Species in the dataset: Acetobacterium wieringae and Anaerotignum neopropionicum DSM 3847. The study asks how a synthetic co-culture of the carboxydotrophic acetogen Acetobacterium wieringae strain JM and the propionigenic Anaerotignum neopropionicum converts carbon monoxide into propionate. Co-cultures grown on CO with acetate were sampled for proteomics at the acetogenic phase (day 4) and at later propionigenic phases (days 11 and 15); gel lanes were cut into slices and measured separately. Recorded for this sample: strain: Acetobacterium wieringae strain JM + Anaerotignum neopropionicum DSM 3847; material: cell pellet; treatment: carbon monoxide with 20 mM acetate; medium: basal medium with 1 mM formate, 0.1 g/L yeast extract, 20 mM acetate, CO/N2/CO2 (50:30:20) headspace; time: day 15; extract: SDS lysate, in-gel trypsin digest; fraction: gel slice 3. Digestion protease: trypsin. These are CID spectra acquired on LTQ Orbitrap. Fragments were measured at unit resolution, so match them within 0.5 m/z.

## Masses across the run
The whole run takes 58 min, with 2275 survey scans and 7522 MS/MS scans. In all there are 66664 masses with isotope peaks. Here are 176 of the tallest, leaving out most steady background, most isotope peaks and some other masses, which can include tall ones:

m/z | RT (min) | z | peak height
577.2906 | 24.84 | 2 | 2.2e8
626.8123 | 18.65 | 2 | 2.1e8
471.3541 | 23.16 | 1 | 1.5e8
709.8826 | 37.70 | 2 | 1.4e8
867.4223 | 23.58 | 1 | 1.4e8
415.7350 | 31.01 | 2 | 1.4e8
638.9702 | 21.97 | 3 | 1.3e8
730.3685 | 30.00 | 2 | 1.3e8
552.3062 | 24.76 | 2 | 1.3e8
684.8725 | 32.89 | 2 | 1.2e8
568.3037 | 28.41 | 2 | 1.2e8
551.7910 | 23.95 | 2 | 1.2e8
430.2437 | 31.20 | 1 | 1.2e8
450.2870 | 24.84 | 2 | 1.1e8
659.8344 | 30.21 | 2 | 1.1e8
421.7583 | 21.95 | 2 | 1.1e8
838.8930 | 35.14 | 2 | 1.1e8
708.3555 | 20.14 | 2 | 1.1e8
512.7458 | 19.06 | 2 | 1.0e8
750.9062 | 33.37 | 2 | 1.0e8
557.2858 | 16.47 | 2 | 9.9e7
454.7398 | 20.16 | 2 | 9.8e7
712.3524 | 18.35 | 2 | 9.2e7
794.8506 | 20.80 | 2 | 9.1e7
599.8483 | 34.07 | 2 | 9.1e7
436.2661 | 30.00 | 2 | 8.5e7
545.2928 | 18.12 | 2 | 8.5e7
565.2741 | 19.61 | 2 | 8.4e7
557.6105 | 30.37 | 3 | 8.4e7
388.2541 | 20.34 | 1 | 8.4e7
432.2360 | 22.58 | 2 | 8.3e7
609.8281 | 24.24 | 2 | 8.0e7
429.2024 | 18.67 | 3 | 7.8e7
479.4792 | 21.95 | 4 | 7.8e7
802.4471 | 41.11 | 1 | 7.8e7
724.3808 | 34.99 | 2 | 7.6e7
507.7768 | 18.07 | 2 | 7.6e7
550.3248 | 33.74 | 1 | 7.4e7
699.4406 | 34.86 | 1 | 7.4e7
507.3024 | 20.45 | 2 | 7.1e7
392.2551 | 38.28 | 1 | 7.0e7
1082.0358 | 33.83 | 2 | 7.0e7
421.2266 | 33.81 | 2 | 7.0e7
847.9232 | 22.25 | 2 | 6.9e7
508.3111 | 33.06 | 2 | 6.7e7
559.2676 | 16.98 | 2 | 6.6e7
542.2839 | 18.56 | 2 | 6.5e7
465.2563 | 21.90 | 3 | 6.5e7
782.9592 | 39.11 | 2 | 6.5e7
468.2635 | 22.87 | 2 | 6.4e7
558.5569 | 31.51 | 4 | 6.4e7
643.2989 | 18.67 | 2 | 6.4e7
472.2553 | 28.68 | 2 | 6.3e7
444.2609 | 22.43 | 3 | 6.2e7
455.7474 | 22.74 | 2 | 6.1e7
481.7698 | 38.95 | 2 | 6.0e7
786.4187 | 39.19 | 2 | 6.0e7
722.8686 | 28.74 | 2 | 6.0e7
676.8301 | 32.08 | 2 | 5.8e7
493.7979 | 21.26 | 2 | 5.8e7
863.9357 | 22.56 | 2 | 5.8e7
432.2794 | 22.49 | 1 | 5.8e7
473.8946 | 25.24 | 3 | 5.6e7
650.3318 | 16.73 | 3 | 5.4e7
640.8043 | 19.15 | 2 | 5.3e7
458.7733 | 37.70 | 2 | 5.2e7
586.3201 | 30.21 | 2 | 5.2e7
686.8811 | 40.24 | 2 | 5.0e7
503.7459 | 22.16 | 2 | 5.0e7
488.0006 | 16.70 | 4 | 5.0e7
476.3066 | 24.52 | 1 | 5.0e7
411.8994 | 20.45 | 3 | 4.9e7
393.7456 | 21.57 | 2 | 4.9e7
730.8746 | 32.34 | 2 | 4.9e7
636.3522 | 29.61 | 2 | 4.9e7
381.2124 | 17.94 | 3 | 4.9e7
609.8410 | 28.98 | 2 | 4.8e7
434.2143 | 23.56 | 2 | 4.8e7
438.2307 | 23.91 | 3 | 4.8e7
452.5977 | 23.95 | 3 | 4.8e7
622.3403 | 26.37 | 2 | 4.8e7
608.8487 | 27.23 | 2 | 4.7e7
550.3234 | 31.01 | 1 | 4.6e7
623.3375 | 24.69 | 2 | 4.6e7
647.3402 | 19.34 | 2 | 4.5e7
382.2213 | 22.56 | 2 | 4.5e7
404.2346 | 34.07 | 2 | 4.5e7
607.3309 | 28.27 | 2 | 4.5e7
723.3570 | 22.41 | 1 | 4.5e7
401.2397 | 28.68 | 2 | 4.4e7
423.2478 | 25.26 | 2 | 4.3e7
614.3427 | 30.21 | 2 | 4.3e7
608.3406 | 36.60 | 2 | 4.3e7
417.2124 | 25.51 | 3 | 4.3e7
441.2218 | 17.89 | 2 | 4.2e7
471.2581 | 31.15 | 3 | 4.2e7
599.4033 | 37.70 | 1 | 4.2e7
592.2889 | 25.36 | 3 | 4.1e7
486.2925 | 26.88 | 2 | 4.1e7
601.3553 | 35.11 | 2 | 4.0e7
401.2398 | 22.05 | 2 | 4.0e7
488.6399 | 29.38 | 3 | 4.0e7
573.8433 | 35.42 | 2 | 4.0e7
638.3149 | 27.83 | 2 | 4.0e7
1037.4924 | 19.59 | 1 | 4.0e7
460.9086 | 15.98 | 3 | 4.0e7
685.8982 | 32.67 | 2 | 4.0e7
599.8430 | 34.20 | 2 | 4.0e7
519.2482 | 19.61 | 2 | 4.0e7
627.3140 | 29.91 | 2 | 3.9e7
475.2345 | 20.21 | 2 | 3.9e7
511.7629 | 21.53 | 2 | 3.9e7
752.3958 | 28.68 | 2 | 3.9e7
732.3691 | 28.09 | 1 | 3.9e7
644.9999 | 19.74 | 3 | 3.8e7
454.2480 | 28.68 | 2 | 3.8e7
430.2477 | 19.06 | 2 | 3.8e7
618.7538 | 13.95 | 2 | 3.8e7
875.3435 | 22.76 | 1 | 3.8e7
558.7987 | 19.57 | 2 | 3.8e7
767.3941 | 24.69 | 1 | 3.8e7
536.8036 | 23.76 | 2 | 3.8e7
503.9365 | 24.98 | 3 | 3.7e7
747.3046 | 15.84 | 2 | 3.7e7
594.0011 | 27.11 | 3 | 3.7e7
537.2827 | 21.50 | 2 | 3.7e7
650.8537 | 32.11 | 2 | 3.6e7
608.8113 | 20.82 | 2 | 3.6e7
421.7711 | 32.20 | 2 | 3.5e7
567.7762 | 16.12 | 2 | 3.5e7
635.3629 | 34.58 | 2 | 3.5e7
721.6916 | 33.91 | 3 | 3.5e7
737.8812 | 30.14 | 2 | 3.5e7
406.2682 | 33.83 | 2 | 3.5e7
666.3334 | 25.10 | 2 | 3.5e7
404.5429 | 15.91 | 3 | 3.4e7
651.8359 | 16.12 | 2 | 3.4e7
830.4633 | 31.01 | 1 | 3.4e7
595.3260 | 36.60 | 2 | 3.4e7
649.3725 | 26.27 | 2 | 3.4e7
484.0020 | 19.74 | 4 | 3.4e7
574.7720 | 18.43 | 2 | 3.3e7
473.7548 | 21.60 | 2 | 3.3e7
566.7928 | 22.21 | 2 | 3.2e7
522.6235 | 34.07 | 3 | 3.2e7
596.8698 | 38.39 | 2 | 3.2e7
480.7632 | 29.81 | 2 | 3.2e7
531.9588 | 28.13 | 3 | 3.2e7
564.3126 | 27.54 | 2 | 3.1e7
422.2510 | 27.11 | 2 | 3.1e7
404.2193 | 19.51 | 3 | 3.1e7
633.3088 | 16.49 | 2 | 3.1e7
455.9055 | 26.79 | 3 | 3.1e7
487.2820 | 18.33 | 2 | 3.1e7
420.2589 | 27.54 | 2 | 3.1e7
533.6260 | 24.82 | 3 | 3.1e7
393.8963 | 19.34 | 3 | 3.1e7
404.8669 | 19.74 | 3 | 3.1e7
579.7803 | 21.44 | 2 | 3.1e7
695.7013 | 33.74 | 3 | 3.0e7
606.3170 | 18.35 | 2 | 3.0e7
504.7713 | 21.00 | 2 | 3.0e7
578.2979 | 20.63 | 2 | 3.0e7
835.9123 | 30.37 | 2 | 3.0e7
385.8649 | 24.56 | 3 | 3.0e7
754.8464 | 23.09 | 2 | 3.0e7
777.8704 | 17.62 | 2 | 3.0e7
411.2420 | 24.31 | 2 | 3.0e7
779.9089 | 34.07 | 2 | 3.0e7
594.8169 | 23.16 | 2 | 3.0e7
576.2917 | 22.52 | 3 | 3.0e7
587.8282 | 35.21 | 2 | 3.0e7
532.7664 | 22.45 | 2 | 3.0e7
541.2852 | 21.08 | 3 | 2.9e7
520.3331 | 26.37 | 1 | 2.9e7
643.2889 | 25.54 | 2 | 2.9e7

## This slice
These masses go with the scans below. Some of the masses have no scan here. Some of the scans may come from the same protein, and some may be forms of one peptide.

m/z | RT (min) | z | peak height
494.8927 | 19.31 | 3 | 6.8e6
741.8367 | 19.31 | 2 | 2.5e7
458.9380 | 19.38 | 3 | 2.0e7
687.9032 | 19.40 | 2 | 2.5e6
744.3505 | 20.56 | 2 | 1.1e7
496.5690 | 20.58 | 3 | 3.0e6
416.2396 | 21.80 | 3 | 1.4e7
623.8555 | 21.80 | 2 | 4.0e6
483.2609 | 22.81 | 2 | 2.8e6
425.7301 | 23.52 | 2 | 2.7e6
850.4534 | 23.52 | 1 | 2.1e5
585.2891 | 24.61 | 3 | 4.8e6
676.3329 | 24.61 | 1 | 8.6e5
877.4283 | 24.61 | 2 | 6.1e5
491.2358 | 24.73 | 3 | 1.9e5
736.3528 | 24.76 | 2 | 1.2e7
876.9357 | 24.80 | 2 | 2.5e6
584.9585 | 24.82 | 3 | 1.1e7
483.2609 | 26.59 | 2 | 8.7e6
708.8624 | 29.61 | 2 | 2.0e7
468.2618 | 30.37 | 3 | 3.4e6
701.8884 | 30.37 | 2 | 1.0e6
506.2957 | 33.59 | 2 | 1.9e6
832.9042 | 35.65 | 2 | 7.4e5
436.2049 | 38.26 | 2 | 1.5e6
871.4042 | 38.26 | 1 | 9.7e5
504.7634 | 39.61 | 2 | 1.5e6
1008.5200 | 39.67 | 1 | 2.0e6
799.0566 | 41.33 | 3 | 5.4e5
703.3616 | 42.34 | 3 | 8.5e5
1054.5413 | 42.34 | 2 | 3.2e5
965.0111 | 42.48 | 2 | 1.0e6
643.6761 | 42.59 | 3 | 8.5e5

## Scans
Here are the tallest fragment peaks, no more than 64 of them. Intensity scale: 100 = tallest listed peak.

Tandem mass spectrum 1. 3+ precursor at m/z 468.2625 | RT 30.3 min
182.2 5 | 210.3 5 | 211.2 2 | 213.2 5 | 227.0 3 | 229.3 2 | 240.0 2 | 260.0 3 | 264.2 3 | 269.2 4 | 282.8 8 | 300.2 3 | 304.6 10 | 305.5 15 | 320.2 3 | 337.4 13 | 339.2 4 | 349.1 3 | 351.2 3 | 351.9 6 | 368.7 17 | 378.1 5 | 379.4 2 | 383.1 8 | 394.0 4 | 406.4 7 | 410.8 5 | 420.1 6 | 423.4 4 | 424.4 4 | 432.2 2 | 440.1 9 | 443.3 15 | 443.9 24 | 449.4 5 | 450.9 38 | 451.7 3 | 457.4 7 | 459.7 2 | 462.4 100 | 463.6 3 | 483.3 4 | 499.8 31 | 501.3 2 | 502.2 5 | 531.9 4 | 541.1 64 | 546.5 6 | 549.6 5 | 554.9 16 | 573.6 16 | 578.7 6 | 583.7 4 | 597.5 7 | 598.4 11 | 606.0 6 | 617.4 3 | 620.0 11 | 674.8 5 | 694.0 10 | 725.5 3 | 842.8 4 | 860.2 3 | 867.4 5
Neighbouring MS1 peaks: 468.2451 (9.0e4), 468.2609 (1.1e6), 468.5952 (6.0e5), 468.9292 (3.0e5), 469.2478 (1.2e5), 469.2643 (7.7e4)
Ions assigned:
m/z 305.5: y3 +GTK
m/z 420.1: y4 +D
m/z 499.8: y9^2
m/z 573.6: y10^2 +F
m/z 541.1: b9-H2O^2
m/z 620.0: b11-H2O^2
m/z 462.4: prec-H2O^3
Interpretation: QEFLRPLVDGTK, 0.99

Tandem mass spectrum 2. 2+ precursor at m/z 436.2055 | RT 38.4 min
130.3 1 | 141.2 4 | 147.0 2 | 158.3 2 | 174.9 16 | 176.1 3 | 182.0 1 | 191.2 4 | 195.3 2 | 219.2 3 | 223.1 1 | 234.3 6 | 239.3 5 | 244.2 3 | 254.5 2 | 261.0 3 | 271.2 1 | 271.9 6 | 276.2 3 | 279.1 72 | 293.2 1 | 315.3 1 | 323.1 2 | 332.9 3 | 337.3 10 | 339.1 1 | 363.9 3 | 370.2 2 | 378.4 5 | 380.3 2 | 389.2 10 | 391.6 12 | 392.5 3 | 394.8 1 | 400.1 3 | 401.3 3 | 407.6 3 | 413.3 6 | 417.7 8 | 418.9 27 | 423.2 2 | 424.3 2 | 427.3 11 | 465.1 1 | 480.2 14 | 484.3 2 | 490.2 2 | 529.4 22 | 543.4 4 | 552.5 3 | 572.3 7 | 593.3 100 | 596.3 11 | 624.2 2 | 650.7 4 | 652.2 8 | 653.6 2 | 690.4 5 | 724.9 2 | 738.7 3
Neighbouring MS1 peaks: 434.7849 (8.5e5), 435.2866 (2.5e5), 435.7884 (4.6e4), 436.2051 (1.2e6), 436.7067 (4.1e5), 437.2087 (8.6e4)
Ions assigned:
m/z 279.1: y2 +PY
m/z 596.3: y5 +FGI
m/z 276.2: b3 +AGM[Oxidation]
m/z 480.2: b5 +FG
m/z 593.3: b6 +I
m/z 690.4: b7 +P
m/z 427.3: prec-H2O^2
Interpretation: AGM[Oxidation]FGIPY, 0.98

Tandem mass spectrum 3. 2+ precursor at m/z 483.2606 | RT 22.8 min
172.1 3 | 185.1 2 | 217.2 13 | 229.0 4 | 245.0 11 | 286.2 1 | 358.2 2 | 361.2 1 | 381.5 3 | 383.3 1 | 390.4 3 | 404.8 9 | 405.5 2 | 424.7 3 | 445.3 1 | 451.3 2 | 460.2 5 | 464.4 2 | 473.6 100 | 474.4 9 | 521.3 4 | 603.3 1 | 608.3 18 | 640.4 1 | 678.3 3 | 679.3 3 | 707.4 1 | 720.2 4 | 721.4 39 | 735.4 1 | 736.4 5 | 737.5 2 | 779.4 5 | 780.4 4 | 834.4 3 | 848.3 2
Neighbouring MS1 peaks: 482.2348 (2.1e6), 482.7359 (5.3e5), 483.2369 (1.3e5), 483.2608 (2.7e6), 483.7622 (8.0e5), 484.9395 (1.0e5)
Ions assigned:
m/z 521.3: y5
m/z 608.3: y6 +S
m/z 721.4: y7 +I
m/z 834.4: y8 +I
m/z 245.0: b2 +MI
m/z 358.2: b3 +I
m/z 445.3: b4 +S
m/z 720.2: b7 +GAM[Oxidation]
m/z 848.3: b8 +K
m/z 229.0: y2-NH3
m/z 217.2: a2
Interpretation: MIISGAM[Oxidation]KV, 0.99

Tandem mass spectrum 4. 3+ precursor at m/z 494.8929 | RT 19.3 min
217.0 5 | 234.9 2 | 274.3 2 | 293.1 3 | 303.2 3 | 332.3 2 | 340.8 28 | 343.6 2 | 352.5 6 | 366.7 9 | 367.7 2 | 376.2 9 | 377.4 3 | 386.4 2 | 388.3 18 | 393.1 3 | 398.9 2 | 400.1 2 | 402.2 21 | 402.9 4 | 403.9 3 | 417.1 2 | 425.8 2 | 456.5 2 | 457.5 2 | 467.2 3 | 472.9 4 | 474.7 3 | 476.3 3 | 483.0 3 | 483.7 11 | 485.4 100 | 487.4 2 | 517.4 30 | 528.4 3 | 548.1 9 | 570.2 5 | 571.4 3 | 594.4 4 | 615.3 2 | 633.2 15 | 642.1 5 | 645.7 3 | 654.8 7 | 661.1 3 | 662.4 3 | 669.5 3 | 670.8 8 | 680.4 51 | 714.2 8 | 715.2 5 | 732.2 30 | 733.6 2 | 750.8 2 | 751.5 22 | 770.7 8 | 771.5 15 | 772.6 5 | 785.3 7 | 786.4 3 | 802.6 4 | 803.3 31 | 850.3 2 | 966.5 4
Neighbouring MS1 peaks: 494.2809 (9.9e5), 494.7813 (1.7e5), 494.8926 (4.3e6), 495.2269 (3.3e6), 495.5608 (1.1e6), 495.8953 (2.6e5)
Ions assigned:
m/z 388.3: y3 +NVR
m/z 517.4: y4 +E
m/z 680.4: y5 +Y
m/z 340.8: y5^2
m/z 751.5: y6 +A
m/z 376.2: y6^2
m/z 570.2: y9^2 +C[Carbamidomethyl]EV
m/z 670.8: y11^2 +SN
m/z 633.2: b6
m/z 732.2: b7 +V
m/z 366.7: b7^2
m/z 803.3: b8 +A
m/z 402.2: b8^2
m/z 966.5: b9 +Y
m/z 483.7: b9^2
m/z 548.1: b10^2 +E
m/z 654.8: b12^2 +NV
m/z 476.3: a5
Interpretation: AASNC[Carbamidomethyl]EVAYENVR, 0.99

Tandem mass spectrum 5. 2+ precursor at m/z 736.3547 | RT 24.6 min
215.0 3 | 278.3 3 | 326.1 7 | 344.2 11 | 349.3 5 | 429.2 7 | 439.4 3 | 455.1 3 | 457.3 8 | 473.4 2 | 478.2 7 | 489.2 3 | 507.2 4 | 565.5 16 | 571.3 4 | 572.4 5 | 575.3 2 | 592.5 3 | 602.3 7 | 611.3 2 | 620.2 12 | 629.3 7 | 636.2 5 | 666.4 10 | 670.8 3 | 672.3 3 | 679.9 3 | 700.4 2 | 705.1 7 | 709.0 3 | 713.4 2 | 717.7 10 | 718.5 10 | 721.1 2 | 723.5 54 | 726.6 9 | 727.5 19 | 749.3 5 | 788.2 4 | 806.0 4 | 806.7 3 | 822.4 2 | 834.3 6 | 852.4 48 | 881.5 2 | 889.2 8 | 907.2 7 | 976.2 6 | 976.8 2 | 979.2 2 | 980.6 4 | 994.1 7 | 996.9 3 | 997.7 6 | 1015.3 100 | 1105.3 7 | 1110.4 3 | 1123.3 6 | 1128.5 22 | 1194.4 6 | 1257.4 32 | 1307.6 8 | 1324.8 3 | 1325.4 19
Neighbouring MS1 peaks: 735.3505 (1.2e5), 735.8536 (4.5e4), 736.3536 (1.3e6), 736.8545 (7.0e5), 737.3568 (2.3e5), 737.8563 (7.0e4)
Ions assigned:
m/z 278.3: y2 +MK
m/z 349.3: y3 +A
m/z 478.2: y4 +E
m/z 565.5: y5 +S
m/z 666.4: y6 +T
m/z 723.5: y7 +G
m/z 852.4: y8 +E
m/z 1015.3: y9 +Y
m/z 1128.5: y10 +I
m/z 1257.4: y11 +E
m/z 629.3: y11^2
m/z 679.9: y12^2 +T
m/z 215.0: b2 +IT
m/z 344.2: b3 +E
m/z 457.3: b4 +I
m/z 620.2: b5 +Y
m/z 749.3: b6 +E
m/z 907.2: b8 +GT
m/z 1123.3: b10 +SE
m/z 1194.4: b11 +A
m/z 1325.4: b12 +M
m/z 834.3: y8-H2O
m/z 1110.4: y10-H2O
m/z 326.1: b3-H2O
m/z 439.4: b4-H2O
m/z 602.3: b5-H2O
m/z 1105.3: b10-H2O
m/z 1307.6: b12-H2O
m/z 429.2: a4
m/z 727.5: prec-H2O^2
Interpretation: ITEIYEGTSEAMK, 0.99

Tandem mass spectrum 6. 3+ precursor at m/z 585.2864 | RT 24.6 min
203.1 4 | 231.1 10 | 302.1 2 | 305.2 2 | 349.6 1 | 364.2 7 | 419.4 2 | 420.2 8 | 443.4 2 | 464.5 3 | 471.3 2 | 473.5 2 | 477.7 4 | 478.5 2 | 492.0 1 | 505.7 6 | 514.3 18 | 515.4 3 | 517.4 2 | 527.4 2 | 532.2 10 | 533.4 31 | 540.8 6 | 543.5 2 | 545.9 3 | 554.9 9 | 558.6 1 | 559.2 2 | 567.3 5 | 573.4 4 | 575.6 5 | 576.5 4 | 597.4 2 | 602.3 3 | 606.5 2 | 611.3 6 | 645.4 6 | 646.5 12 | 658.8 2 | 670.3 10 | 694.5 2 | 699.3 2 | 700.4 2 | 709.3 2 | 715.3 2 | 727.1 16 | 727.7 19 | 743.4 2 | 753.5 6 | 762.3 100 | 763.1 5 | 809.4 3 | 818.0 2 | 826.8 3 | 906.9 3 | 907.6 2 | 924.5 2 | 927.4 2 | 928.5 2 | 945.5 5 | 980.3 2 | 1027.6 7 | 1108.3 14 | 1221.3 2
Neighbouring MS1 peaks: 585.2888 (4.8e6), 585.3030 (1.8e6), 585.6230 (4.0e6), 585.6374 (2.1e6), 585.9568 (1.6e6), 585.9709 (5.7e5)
Ions assigned:
m/z 420.2: y4
m/z 533.4: y5 +I
m/z 646.5: y6 +I
m/z 809.4: y7 +Y
m/z 924.5: y8 +D
m/z 670.3: y12^2
m/z 727.1: y13^2 +L
m/z 762.3: y14^2 +A
m/z 231.1: b2 +TE
m/z 302.1: b3 +A
m/z 715.3: b7
m/z 945.5: b9 +DD
m/z 1108.3: b10 +Y
m/z 554.9: b10^2
m/z 611.3: b11^2 +I
m/z 597.4: y11-H2O^2
m/z 203.1: a2
Interpretation: TEALKDGDDYIIN[Deamidated]GTK, 0.98

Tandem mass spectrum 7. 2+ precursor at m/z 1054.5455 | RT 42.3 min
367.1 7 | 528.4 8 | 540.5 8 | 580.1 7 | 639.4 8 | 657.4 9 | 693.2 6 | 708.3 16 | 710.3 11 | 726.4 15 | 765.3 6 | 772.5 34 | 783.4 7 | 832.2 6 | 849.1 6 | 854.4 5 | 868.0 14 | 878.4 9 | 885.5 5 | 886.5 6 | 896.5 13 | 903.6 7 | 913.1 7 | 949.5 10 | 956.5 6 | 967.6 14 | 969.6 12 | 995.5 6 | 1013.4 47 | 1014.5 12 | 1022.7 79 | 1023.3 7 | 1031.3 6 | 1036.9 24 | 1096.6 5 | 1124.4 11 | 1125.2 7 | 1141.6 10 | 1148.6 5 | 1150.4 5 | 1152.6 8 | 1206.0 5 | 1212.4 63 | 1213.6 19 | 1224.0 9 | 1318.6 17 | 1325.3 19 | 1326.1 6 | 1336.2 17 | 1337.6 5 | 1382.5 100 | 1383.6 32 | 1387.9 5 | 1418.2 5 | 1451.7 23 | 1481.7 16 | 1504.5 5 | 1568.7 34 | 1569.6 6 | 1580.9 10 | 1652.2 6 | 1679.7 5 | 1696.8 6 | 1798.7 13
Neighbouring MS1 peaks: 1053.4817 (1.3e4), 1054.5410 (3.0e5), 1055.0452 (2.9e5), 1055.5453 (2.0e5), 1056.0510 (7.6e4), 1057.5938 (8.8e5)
Ions assigned:
m/z 528.4: y4
m/z 657.4: y5 +E
m/z 772.5: y6 +D
m/z 885.5: y7 +I
m/z 956.5: y8 +A
m/z 1013.4: y9 +G
m/z 1141.6: y10 +Q
m/z 1212.4: y11 +A
m/z 1382.5: y13 +GI
m/z 1481.7: y14 +V
m/z 1568.7: y15 +S
m/z 1696.8: y16 +Q
m/z 849.1: y16^2
m/z 913.1: y18^2 +GA
m/z 969.6: y19^2 +I
m/z 540.5: b6
m/z 726.4: b8 +SV
m/z 783.4: b9 +G
m/z 896.5: b10 +I
m/z 967.6: b11 +A
m/z 1152.6: b13 +QG
m/z 1451.7: b16 +AID
m/z 1580.9: b17 +E
m/z 1798.7: b19 +AM[Oxidation]
m/z 639.4: y5-H2O
m/z 995.5: y9-H2O
m/z 1124.4: y10-NH3
m/z 1679.7: y16-NH3
m/z 708.3: b8-H2O
m/z 765.3: b9-H2O
m/z 878.4: b10-H2O
m/z 949.5: b11-H2O
m/z 1318.6: b15-H2O
m/z 1014.5: y9 13C
m/z 1383.6: y13 13C
m/z 1569.6: y15 13C
Interpretation: IGIGAQSVGIAQGAIDEAM[Oxidation]KY, 0.99

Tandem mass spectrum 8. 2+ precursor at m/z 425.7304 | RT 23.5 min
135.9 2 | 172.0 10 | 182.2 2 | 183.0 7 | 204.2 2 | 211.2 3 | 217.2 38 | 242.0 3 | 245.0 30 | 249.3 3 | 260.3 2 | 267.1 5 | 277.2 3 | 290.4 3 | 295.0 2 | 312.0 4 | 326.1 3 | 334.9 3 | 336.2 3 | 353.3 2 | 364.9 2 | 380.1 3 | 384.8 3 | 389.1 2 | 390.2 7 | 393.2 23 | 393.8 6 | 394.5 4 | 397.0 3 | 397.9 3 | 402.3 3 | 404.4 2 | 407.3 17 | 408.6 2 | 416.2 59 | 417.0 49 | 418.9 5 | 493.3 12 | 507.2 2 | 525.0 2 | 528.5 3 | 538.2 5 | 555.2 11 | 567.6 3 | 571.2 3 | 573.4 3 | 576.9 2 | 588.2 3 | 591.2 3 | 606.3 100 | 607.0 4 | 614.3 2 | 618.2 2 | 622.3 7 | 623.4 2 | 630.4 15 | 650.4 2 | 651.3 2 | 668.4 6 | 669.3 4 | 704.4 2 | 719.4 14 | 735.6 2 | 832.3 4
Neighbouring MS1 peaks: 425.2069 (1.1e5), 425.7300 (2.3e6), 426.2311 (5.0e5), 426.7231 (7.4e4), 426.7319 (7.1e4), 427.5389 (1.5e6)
Against scan 3, the neutral mass is about 115.06 Da lighter. Recurring here: that scan's b2. Shifted by that mass: that scan's y6 to 493.3 (y5 here), y7 to 606.3 (y6 here), y8 to 719.4 (y7 here).
Ions assigned:
m/z 493.3: y5
m/z 606.3: y6 +I
m/z 719.4: y7 +I
m/z 245.0: b2 +MI
m/z 573.4: b6
m/z 704.4: b7 +M
m/z 588.2: y6-H2O
m/z 555.2: b6-H2O
m/z 217.2: a2
Interpretation: MIISGAMK, 0.98

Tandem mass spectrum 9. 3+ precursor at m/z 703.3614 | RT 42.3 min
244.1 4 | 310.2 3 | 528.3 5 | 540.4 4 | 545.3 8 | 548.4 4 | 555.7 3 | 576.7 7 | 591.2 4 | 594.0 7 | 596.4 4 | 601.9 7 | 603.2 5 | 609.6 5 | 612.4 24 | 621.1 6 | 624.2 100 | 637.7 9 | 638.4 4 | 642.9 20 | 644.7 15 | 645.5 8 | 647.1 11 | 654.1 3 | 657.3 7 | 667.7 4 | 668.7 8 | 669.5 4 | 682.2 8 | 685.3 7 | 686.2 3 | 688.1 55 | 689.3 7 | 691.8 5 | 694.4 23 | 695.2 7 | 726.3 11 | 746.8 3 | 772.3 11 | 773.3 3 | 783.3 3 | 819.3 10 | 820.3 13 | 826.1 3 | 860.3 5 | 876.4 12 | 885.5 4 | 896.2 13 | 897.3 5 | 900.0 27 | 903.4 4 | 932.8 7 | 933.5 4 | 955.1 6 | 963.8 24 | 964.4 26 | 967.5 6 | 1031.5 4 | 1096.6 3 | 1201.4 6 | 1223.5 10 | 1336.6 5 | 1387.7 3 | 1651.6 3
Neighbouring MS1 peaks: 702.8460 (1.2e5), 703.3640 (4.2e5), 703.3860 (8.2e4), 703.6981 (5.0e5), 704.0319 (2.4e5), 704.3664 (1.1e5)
The same neutral mass as scan 7, at another charge and at about the same time. Shared peaks include scan 7's b6, b9, b10, b11, y4, y5 and y6.
Ions assigned:
m/z 310.2: y2 +KY
m/z 528.3: y4 +AM[Oxidation]
m/z 657.3: y5 +E
m/z 772.3: y6 +D
m/z 691.8: y13^2
m/z 540.4: b6
m/z 783.3: b9 +SVG
m/z 896.2: b10 +I
m/z 967.5: b11 +A
m/z 548.4: b12^2 +Q
m/z 576.7: b13^2 +G
m/z 1223.5: b14 +A
m/z 612.4: b14^2
m/z 1336.6: b15 +I
m/z 668.7: b15^2
m/z 1651.6: b18 +DEA
m/z 900.0: b19^2 +M[Oxidation]
m/z 964.4: b20^2 +K
m/z 955.1: b20-H2O^2
m/z 726.3: b8 or b16^2
m/z 773.3: y6 13C
m/z 897.3: b10 13C
Interpretation: IGIGAQSVGIAQGAIDEAM[Oxidation]KY, 0.99

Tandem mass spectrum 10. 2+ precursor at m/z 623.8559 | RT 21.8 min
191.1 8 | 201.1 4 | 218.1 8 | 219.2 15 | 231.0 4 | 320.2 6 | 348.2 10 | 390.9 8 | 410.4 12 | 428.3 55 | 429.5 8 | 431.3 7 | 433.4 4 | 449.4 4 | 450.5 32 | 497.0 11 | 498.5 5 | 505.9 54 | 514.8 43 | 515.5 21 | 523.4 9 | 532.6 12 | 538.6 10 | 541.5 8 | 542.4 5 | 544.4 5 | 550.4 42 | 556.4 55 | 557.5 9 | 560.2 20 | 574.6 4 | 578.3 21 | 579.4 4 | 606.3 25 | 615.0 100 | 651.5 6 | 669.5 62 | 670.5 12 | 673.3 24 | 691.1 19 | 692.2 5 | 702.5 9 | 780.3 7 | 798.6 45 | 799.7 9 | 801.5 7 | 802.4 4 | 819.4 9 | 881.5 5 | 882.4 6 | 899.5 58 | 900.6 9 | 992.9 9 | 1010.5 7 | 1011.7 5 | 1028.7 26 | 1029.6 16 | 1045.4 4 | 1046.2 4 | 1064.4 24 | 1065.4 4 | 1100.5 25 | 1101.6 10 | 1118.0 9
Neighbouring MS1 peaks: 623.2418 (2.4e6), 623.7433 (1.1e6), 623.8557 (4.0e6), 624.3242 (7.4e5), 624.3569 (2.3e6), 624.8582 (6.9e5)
Ions assigned:
m/z 218.1: y2 +AK
m/z 428.3: y4 +PI
m/z 556.4: y5 +K
m/z 669.5: y6 +I
m/z 798.6: y7 +E
m/z 899.5: y8 +T
m/z 450.5: y8^2
m/z 1028.7: y9 +E
m/z 514.8: y9^2
m/z 550.4: y10^2 +A
m/z 219.2: b2 +FA
m/z 348.2: b3 +E
m/z 449.4: b4 +T
m/z 578.3: b5 +E
m/z 691.1: b6 +I
m/z 819.4: b7 +K
m/z 1100.5: b10 +PIA
m/z 651.5: y6-H2O
m/z 881.5: y8-H2O
m/z 882.4: y8-NH3
m/z 431.3: b4-H2O
m/z 560.2: b5-H2O
m/z 673.3: b6-H2O
m/z 801.5: b7-H2O
m/z 191.1: a2
m/z 320.2: a3
m/z 410.4: b7^2 or y4-H2O
m/z 615.0: prec-H2O^2
m/z 429.5: y4 13C
m/z 557.5: y5 13C
m/z 579.4: b5 13C
m/z 670.5: y6 13C
m/z 692.2: b6 13C
m/z 799.7: y7 13C
m/z 900.6: y8 13C
m/z 1101.6: b10 13C
Interpretation: FAETEIKPIAK, 0.99

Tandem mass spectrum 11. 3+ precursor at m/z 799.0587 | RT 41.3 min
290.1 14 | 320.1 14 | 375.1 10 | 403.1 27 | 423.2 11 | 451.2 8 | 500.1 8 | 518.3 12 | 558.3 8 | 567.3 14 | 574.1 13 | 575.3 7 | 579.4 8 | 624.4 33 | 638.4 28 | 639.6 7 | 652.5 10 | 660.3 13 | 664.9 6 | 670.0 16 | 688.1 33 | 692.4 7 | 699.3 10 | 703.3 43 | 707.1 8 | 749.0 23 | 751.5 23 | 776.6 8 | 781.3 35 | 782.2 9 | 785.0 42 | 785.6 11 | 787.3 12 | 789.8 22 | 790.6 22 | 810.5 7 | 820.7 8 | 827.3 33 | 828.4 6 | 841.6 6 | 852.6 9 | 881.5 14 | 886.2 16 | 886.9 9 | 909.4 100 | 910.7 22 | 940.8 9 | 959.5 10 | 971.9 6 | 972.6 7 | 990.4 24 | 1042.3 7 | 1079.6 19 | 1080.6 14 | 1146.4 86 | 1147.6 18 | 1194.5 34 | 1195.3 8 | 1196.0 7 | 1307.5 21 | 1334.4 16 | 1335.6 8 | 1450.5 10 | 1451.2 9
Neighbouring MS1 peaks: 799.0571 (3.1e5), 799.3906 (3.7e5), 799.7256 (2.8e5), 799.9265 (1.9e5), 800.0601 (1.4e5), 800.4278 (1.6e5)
Ions assigned:
m/z 688.1: y14^2
m/z 789.8: b17^2
m/z 990.4: a10
m/z 574.1: b12^2 or y11^2
m/z 624.4: y12^2 or b13^2
m/z 1146.4: y11 or b12
Interpretation: VGC[Carbamidomethyl]FGLTEPGAGTDASGVRTEALK selected as M+2, 0.40; alternatively AGGNGNEILYPQISVSGLGNYDR selected as M+1, 0.25
The evidence is split between these peptides.

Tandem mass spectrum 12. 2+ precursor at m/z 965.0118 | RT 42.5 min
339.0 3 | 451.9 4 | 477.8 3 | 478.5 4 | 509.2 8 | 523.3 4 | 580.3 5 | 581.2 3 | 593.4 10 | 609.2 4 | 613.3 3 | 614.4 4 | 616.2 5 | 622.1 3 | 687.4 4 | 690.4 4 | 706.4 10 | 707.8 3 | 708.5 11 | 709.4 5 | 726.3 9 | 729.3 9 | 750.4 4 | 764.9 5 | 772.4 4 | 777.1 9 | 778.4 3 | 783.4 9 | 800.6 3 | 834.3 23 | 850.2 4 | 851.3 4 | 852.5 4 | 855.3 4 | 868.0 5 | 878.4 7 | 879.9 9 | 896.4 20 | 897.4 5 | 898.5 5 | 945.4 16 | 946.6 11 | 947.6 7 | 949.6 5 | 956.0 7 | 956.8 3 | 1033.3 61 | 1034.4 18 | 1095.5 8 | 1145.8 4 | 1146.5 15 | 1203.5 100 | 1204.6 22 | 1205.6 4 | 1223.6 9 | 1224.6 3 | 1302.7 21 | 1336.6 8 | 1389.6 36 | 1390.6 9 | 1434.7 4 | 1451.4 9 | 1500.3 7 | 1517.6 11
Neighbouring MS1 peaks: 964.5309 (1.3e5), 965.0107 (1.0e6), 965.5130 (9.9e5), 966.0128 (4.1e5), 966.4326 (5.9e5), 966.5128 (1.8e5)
Against scan 9, this peptide measures about 179.05 Da lighter. Shared peaks include that scan's b9, b10, b14 and b15.
Ions assigned:
m/z 706.4: y6
m/z 777.1: y7 +A
m/z 834.3: y8 +G
m/z 1033.3: y10 +AQ
m/z 1146.5: y11 +I
m/z 1203.5: y12 +G
m/z 1302.7: y13 +V
m/z 1389.6: y14 +S
m/z 1517.6: y15 +Q
m/z 879.9: y18^2 +IGA
m/z 726.3: b8
m/z 783.4: b9 +G
m/z 896.4: b10 +I
m/z 1095.5: b12 +AQ
m/z 1223.6: b14 +GA
m/z 1336.6: b15 +I
m/z 945.4: y9-NH3
m/z 523.3: b6-NH3
m/z 609.2: b7-H2O
m/z 708.5: b8-H2O
m/z 878.4: b10-H2O
m/z 949.6: b11-H2O
m/z 1434.7: b16-NH3
m/z 593.4: y5 or y12-H2O^2
m/z 956.0: prec-H2O^2
m/z 897.4: b10 13C
m/z 1034.4: y10 13C
m/z 1204.6: y12 13C
m/z 1224.6: b14 13C
m/z 1390.6: y14 13C
Interpretation: IGIGAQSVGIAQGAIDEAMK, 0.99

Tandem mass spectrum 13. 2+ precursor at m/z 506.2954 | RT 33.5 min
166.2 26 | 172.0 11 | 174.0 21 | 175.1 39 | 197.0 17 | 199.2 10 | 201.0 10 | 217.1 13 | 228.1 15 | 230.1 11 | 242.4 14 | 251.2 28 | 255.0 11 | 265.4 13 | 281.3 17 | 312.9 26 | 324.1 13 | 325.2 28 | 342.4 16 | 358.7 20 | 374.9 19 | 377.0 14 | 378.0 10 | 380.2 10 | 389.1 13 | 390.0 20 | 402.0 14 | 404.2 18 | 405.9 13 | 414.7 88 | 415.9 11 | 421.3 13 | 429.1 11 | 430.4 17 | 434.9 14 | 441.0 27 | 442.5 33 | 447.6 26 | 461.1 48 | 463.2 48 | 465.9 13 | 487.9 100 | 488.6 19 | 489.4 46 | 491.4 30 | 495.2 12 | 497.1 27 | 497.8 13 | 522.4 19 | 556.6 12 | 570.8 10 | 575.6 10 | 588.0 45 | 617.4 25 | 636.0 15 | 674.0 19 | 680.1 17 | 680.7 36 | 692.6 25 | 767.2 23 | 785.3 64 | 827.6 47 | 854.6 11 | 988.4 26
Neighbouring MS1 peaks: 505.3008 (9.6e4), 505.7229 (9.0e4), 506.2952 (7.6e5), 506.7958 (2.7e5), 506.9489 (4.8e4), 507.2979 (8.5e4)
Ions assigned: no assignments
Interpretation: no confident match

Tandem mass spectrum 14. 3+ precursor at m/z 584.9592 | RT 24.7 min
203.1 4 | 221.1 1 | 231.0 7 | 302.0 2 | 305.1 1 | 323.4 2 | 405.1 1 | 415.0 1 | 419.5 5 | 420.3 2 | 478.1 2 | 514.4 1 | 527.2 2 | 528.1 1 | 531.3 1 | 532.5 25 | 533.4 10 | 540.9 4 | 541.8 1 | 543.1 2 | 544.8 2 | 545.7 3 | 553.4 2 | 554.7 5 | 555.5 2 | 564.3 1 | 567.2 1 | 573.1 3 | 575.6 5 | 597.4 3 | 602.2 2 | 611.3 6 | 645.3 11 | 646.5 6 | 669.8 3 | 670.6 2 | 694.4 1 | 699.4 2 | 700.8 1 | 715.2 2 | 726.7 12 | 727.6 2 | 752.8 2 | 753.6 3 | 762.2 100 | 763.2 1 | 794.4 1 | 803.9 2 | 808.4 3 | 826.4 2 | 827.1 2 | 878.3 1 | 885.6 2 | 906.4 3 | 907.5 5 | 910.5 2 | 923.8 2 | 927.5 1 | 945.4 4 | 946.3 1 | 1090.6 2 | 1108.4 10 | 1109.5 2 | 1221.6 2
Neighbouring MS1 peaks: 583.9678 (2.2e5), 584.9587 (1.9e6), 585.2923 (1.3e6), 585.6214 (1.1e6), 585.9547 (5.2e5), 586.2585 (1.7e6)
Against scan 6, the neutral mass is about 0.98 Da lighter. The peaks in common include scan 6's b3, b9, b10, b10^2, b11^2, y12^2, y13^2 and y14^2.
Ions assigned:
m/z 532.5: y5
m/z 645.3: y6 +I
m/z 808.4: y7 +Y
m/z 669.8: y12^2
m/z 726.7: y13^2 +L
m/z 762.2: y14^2 +A
m/z 231.0: b2 +TE
m/z 302.0: b3 +A
m/z 543.1: b5 +LK
m/z 945.4: b9
m/z 1108.4: b10 +Y
m/z 554.7: b10^2
m/z 611.3: b11^2 +I
m/z 906.4: y8-NH3
m/z 752.8: y14-H2O^2
m/z 203.1: a2
m/z 533.4: y5 13C
m/z 946.3: b9 13C
m/z 1109.5: b10 13C
Interpretation: TEALKDGDDYIINGTK, 0.99

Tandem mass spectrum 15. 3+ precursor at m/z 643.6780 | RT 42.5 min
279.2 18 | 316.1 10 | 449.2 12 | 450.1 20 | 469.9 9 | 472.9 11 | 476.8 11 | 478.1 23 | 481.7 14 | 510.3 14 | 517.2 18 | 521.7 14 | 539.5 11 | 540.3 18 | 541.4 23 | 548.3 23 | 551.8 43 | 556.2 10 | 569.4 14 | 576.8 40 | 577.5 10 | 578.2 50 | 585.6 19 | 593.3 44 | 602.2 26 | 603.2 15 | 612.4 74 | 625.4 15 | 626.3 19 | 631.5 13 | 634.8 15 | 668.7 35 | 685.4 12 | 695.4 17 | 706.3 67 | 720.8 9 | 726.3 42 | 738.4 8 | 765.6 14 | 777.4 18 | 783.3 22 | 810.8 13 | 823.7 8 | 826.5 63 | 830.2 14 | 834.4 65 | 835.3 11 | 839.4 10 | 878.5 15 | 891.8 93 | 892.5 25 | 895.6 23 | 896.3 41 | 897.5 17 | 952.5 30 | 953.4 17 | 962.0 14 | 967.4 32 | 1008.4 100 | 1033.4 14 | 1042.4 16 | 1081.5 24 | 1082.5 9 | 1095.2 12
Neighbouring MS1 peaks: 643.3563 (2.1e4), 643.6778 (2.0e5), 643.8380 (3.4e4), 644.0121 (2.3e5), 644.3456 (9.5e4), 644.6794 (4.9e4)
The same neutral mass as scan 12, at another charge and at about the same time. Recurring here: scan 12's b9, b10, y6, y8 and y10.
Ions assigned:
m/z 478.1: y4
m/z 593.3: y5 +D
m/z 706.3: y6 +I
m/z 834.4: y8 +GA
m/z 481.7: y9^2 +Q
m/z 1033.4: y10 +A
m/z 517.2: y10^2
m/z 602.2: y12^2 +GI
m/z 695.4: y14^2 +SV
m/z 823.7: y17^2 +GAQ
m/z 783.3: b9
m/z 896.3: b10 +I
m/z 449.2: b10^2
m/z 967.4: b11 +A
m/z 548.3: b12^2 +Q
m/z 576.8: b13^2 +G
m/z 612.4: b14^2 +A
m/z 668.7: b15^2 +I
m/z 826.5: b18^2 +DEA
m/z 891.8: b19^2 +M
m/z 726.3: b8 or b16^2
m/z 835.3: y8 13C
m/z 897.5: b10 13C
Interpretation: IGIGAQSVGIAQGAIDEAMK, 0.99

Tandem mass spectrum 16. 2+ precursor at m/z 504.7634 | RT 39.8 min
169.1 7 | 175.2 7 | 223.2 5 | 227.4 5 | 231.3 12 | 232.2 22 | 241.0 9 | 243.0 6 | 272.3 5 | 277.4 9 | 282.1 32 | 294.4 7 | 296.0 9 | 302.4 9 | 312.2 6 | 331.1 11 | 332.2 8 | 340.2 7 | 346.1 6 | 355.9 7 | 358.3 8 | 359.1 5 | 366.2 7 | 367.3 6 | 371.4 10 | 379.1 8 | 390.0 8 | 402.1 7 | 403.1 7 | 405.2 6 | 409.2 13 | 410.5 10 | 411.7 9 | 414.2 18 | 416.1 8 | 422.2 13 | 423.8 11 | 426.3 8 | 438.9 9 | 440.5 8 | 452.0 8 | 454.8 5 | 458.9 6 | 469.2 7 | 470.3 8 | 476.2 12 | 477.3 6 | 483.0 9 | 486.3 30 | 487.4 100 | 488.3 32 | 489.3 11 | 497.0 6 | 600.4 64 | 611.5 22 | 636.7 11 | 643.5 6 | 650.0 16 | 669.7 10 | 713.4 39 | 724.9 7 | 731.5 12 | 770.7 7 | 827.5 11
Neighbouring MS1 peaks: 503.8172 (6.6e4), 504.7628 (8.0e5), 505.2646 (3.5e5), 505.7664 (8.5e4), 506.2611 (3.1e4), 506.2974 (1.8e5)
Ions assigned:
m/z 296.0: y3 +GGY
m/z 409.2: y4 +L
m/z 487.4: b4
m/z 600.4: b5 +L
m/z 713.4: b6 +L
m/z 827.5: b8 +GG
m/z 469.2: b4-H2O
m/z 470.3: b4-NH3
m/z 232.2: a2
m/z 331.1: a3
m/z 488.3: b4 13C
Interpretation: VC[Carbamidomethyl]VQLLGGY, 0.99

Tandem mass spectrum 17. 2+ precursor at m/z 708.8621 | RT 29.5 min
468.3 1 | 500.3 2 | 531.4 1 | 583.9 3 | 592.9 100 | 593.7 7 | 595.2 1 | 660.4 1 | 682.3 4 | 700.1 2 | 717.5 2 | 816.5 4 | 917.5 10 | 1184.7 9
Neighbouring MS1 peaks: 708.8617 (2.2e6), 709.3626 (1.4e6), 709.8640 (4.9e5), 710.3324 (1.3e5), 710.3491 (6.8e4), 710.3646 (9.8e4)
Ions assigned:
m/z 531.4: y4
m/z 660.4: y5 +E
m/z 717.5: y6 +G
m/z 816.5: y7 +V
m/z 917.5: y8 +T
m/z 1184.7: y11 +PGI
m/z 592.9: y11^2
m/z 500.3: b5
m/z 583.9: y11-H2O^2
m/z 682.3: b7-H2O
m/z 700.1: prec-H2O^2
Interpretation: TMPGITVGENIER, 0.99

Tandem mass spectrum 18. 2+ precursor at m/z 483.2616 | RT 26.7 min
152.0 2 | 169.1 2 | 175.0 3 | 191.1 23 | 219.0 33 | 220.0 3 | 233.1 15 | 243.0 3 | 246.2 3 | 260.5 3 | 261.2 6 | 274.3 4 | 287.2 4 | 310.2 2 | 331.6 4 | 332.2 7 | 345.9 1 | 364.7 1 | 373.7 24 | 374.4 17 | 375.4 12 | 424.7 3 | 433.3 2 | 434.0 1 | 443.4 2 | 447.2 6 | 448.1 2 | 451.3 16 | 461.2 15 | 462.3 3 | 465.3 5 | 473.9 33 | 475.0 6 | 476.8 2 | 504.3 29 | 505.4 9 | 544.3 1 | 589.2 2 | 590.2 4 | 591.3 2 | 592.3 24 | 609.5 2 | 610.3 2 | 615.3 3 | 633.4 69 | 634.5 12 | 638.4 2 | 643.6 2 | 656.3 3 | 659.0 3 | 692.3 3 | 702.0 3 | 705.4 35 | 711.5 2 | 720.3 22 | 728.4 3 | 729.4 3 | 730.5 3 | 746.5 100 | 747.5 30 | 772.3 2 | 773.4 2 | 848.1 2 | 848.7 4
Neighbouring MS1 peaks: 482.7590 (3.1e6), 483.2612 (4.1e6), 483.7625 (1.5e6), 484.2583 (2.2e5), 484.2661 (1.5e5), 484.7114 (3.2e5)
Ions assigned:
m/z 246.2: y2 +KV
m/z 592.3: y6
m/z 705.4: y7 +I
m/z 261.2: b2 +M[Oxidation]I
m/z 374.4: b3 +I
m/z 461.2: b4 +S
m/z 589.2: b6 +GA
m/z 720.3: b7 +M
m/z 443.4: b4-H2O
m/z 233.1: a2
m/z 473.9: prec-H2O^2
m/z 462.3: b4 13C
Interpretation: M[Oxidation]IISGAMKV, 0.95

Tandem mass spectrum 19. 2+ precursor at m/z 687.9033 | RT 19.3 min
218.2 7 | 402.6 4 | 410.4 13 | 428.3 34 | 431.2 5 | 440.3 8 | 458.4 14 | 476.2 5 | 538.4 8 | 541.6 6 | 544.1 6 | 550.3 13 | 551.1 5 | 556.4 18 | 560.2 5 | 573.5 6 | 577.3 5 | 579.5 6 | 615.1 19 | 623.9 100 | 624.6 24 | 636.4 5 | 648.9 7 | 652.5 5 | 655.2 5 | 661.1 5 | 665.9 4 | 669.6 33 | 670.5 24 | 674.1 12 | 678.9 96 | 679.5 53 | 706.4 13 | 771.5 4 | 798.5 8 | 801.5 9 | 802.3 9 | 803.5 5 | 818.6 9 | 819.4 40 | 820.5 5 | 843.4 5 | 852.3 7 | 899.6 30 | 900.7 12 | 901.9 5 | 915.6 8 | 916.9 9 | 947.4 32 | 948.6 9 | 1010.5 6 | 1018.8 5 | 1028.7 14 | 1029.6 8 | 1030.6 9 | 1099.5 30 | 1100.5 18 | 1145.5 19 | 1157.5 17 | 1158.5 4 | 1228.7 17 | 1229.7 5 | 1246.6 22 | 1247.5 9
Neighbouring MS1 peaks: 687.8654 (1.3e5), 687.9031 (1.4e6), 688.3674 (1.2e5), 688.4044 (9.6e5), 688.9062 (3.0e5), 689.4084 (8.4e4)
Against scan 10, the neutral mass is about 128.09 Da heavier. Shared peaks include scan 10's y2, y4, y5, y6, y7, y8, y9 and y10^2. Moved by the same mass: that scan's b3 to 476.2 (b4 here), b4 to 577.3 (b5 here), b5 to 706.4 (b6 here), b6 to 819.4 (b7 here), b7 to 947.4 (b8 here).
Ions assigned:
m/z 218.2: y2 +AK
m/z 428.3: y4 +PI
m/z 556.4: y5 +K
m/z 669.6: y6 +I
m/z 798.5: y7 +E
m/z 899.6: y8 +T
m/z 1028.7: y9 +E
m/z 1099.5: y10 +A
m/z 550.3: y10^2
m/z 1246.6: y11 +F
m/z 623.9: y11^2
m/z 476.2: b4
m/z 577.3: b5 +T
m/z 706.4: b6 +E
m/z 819.4: b7 +I
m/z 947.4: b8 +K
m/z 1157.5: b10 +PI
m/z 1228.7: b11 +A
m/z 538.4: y5-H2O
m/z 652.5: y6-NH3
m/z 1010.5: y9-H2O
m/z 458.4: b4-H2O
m/z 560.2: b5-NH3
m/z 801.5: b7-H2O
m/z 802.3: b7-NH3
m/z 410.4: b7^2 or y4-H2O
m/z 615.1: b11^2 or y11-H2O^2
m/z 678.9: prec-H2O^2
m/z 803.5: b7-NH3 13C
m/z 820.5: b7 13C
m/z 900.7: y8 13C
m/z 1029.6: y9 13C
m/z 1100.5: y10 13C
m/z 1158.5: b10 13C
m/z 1247.5: y11 13C
Interpretation: KFAETEIKPIAK, 0.99

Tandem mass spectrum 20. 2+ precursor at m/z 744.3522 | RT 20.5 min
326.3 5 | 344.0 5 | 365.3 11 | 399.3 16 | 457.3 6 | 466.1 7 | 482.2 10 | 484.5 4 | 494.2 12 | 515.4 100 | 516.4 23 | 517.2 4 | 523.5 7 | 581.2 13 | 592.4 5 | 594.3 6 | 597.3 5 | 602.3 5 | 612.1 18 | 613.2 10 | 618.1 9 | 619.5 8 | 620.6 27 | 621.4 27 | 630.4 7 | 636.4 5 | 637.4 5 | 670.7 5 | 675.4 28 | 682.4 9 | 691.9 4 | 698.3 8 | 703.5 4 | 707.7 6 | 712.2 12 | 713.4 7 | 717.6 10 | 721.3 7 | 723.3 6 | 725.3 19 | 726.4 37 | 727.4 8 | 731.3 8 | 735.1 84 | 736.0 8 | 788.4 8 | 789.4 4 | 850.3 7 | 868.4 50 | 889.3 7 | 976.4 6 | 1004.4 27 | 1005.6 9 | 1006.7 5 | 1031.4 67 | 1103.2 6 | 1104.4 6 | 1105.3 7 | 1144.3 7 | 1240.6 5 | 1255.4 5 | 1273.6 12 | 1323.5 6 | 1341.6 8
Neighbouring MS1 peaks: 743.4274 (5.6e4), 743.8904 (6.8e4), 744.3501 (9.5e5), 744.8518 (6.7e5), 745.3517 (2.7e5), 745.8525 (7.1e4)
Compared with scan 5, the neutral mass is about 16.00 Da heavier. The peaks in common include that scan's b3, b4 and b5. Shifted by that mass: that scan's b12 to 1341.6, y3 to 365.3, y4 to 494.2, y5 to 581.2, y6 to 682.4.
Ions assigned:
m/z 365.3: y3 +AM[Oxidation]K
m/z 494.2: y4 +E
m/z 581.2: y5 +S
m/z 682.4: y6 +T
m/z 868.4: y8 +EG
m/z 1031.4: y9 +Y
m/z 1273.6: y11 +EI
m/z 637.4: y11^2
m/z 344.0: b3 +ITE
m/z 457.3: b4 +I
m/z 620.6: b5 +Y
m/z 1341.6: b12
m/z 850.3: y8-H2O
m/z 326.3: b3-H2O
m/z 602.3: b5-H2O
m/z 731.3: b6-H2O
m/z 788.4: b7-H2O
m/z 976.4: b9-H2O
m/z 1323.5: b12-H2O
m/z 592.4: a5
m/z 735.1: prec-H2O^2
m/z 789.4: b7-H2O 13C
Interpretation: ITEIYEGTSEAM[Oxidation]K, 0.99

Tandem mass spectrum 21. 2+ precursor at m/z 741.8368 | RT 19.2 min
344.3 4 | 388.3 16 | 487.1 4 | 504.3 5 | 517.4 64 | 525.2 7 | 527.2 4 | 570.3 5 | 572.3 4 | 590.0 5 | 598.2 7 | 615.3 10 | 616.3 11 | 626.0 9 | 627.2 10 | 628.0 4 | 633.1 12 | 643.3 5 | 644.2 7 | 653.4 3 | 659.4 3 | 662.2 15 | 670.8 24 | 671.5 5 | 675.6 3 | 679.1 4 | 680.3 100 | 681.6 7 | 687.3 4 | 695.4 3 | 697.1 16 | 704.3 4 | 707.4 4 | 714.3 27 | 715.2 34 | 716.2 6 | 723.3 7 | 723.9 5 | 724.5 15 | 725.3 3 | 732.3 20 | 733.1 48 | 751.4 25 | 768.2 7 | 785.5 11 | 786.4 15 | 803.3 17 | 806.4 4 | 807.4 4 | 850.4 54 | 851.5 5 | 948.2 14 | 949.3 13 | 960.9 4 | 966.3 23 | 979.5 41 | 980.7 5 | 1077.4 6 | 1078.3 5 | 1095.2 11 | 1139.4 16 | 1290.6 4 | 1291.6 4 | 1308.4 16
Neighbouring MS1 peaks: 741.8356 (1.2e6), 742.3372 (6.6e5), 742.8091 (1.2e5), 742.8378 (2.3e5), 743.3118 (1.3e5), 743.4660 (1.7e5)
The same neutral mass as scan 4, at another charge and at about the same time. The peaks in common include that scan's b8, b9, y3, y4, y5, y6, y9^2 and y11^2.
Ions assigned:
m/z 388.3: y3 +NVR
m/z 517.4: y4 +E
m/z 680.3: y5 +Y
m/z 751.4: y6 +A
m/z 850.4: y7 +V
m/z 979.5: y8 +E
m/z 1139.4: y9 +C[Carbamidomethyl]
m/z 570.3: y9^2
m/z 627.2: y10^2 +N
m/z 670.8: y11^2 +S
m/z 344.3: b4
m/z 504.3: b5 +C[Carbamidomethyl]
m/z 633.1: b6 +E
m/z 732.3: b7 +V
m/z 803.3: b8 +A
m/z 966.3: b9 +Y
m/z 1095.2: b10 +E
m/z 1308.4: b12 +NV
m/z 487.1: b5-NH3
m/z 615.3: b6-H2O
m/z 714.3: b7-H2O
m/z 715.2: b7-NH3
m/z 786.4: b8-NH3
m/z 948.2: b9-H2O
m/z 1077.4: b10-H2O
m/z 1290.6: b12-H2O
m/z 704.3: a7
m/z 733.1: prec-H2O^2
m/z 716.2: b7-NH3 13C
m/z 851.5: y7 13C
Interpretation: AASNC[Carbamidomethyl]EVAYENVR, 0.99

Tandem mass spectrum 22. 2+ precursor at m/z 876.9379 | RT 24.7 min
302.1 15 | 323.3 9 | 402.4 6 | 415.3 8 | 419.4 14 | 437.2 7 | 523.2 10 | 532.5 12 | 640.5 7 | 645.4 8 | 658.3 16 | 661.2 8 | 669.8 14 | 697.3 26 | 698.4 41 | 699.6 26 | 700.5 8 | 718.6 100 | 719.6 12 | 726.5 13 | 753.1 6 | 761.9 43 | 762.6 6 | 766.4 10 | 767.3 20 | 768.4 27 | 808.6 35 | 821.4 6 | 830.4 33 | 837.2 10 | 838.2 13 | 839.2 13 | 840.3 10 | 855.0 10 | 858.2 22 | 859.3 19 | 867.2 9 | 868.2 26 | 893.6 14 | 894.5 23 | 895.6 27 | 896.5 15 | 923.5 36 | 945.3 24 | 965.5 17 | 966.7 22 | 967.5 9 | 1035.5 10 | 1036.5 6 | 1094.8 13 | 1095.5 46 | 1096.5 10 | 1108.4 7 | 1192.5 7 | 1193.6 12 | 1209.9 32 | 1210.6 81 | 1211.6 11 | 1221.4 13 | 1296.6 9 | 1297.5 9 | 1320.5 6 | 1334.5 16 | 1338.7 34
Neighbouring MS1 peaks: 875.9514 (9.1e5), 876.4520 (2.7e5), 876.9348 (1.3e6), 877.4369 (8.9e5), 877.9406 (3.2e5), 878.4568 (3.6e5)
The same neutral mass as scan 14, at another charge and at about the same time. The peaks in common include that scan's b3, b9, b10, y6, y7, y12^2, y13^2 and y14^2.
Ions assigned:
m/z 645.4: y6
m/z 808.6: y7 +Y
m/z 923.5: y8 +D
m/z 1095.5: y10 +GD
m/z 1210.6: y11 +D
m/z 1338.7: y12 +K
m/z 669.8: y12^2
m/z 726.5: y13^2 +L
m/z 761.9: y14^2 +A
m/z 302.1: b3 +TEA
m/z 415.3: b4 +L
m/z 658.3: b6 +KD
m/z 830.4: b8 +GD
m/z 945.3: b9 +D
m/z 1108.4: b10 +Y
m/z 1192.5: y11-H2O
m/z 1320.5: y12-H2O
m/z 640.5: b6-H2O
m/z 697.3: b7-H2O
m/z 698.4: b7-NH3
m/z 1193.6: a11 or y11-NH3
m/z 868.2: prec-H2O^2
m/z 1096.5: y10 13C
m/z 1211.6: y11 13C
Interpretation: TEALKDGDDYIINGTK, 0.99

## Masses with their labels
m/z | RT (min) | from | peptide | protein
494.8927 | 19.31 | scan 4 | AASNC[Carbamidomethyl]EVAYENVR | Acyl-CoA dehydrogenase (A0A136WBL6)
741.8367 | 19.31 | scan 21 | AASNC[Carbamidomethyl]EVAYENVR | Acyl-CoA dehydrogenase (A0A136WBL6)
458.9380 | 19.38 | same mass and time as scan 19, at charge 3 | KFAETEIKPIAK | Acyl-CoA dehydrogenase (A0A136WBL6)
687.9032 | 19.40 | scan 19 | KFAETEIKPIAK | Acyl-CoA dehydrogenase (A0A136WBL6)
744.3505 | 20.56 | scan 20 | ITEIYEGTSEAM[Oxidation]K | Acyl-CoA dehydrogenase (A0A136WBL6)
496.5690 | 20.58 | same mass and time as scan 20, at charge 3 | ITEIYEGTSEAM[Oxidation]K | Acyl-CoA dehydrogenase (A0A136WBL6)
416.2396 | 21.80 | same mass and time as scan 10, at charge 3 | FAETEIKPIAK | Acyl-CoA dehydrogenase (A0A136WBL6)
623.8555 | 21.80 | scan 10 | FAETEIKPIAK | Acyl-CoA dehydrogenase (A0A136WBL6)
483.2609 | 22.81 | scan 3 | MIISGAM[Oxidation]KV | Acyl-CoA dehydrogenase (A0A136WBL6)
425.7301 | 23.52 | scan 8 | MIISGAMK | Acyl-CoA dehydrogenase (A0A136WBL6)
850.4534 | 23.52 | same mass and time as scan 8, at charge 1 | MIISGAMK | Acyl-CoA dehydrogenase (A0A136WBL6)
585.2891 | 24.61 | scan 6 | TEALKDGDDYIIN[Deamidated]GTK | Acyl-CoA dehydrogenase (A0A136WBL6)
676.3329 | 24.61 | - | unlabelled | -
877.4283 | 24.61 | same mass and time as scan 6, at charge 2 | TEALKDGDDYIIN[Deamidated]GTK | Acyl-CoA dehydrogenase (A0A136WBL6)
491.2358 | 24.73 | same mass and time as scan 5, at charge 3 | ITEIYEGTSEAMK | Acyl-CoA dehydrogenase (A0A136WBL6)
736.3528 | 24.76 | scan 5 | ITEIYEGTSEAMK | Acyl-CoA dehydrogenase (A0A136WBL6)
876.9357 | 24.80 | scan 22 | TEALKDGDDYIINGTK | Acyl-CoA dehydrogenase (A0A136WBL6)
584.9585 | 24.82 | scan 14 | TEALKDGDDYIINGTK | Acyl-CoA dehydrogenase (A0A136WBL6)
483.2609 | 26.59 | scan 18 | M[Oxidation]IISGAMKV | Acyl-CoA dehydrogenase (A0A136WBL6)
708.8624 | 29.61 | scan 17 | TMPGITVGENIER | Acyl-CoA dehydrogenase (A0A136WBL6)
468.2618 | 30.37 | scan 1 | QEFLRPLVDGTK | Acyl-CoA dehydrogenase (A0A136WBL6)
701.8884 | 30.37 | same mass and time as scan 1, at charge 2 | QEFLRPLVDGTK | Acyl-CoA dehydrogenase (A0A136WBL6)
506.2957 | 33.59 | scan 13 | unlabelled | -
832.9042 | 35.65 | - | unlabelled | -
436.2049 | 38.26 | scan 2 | AGM[Oxidation]FGIPY | Acyl-CoA dehydrogenase (A0A136WBL6)
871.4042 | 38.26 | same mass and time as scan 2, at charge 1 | AGM[Oxidation]FGIPY | Acyl-CoA dehydrogenase (A0A136WBL6)
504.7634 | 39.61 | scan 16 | VC[Carbamidomethyl]VQLLGGY | Acyl-CoA dehydrogenase (A0A136WBL6)
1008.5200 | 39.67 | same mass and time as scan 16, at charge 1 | VC[Carbamidomethyl]VQLLGGY | Acyl-CoA dehydrogenase (A0A136WBL6)
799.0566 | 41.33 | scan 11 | VGC[Carbamidomethyl]FGLTEPGAGTDASGVRTEALK selected as M+2 (only a guess) | Acyl-CoA dehydrogenase (A0A136WBL6), if the peptide is right
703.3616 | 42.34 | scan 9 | IGIGAQSVGIAQGAIDEAM[Oxidation]KY | Acyl-CoA dehydrogenase (A0A136WBL6)
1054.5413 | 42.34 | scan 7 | IGIGAQSVGIAQGAIDEAM[Oxidation]KY | Acyl-CoA dehydrogenase (A0A136WBL6)
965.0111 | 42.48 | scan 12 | IGIGAQSVGIAQGAIDEAMK | Acyl-CoA dehydrogenase (A0A136WBL6)
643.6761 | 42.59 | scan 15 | IGIGAQSVGIAQGAIDEAMK | Acyl-CoA dehydrogenase (A0A136WBL6)

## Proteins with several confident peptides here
- Scans 1, 2, 3, 4, 5, 6, 7, 8, 9, 10, 12, 14, 15, 16, 17, 18, 19, 20, 21 and 22: 13 peptides of Acyl-CoA dehydrogenase (acdA_1, A0A136WBL6, Anaerotignum neopropionicum). These scans cover residues 18-29, 48-55, 108-119, 139-154, 189-201, 206-218, 244-264, 333-341 and 358-379 of its 379 residues. Scan 11 may belong here too.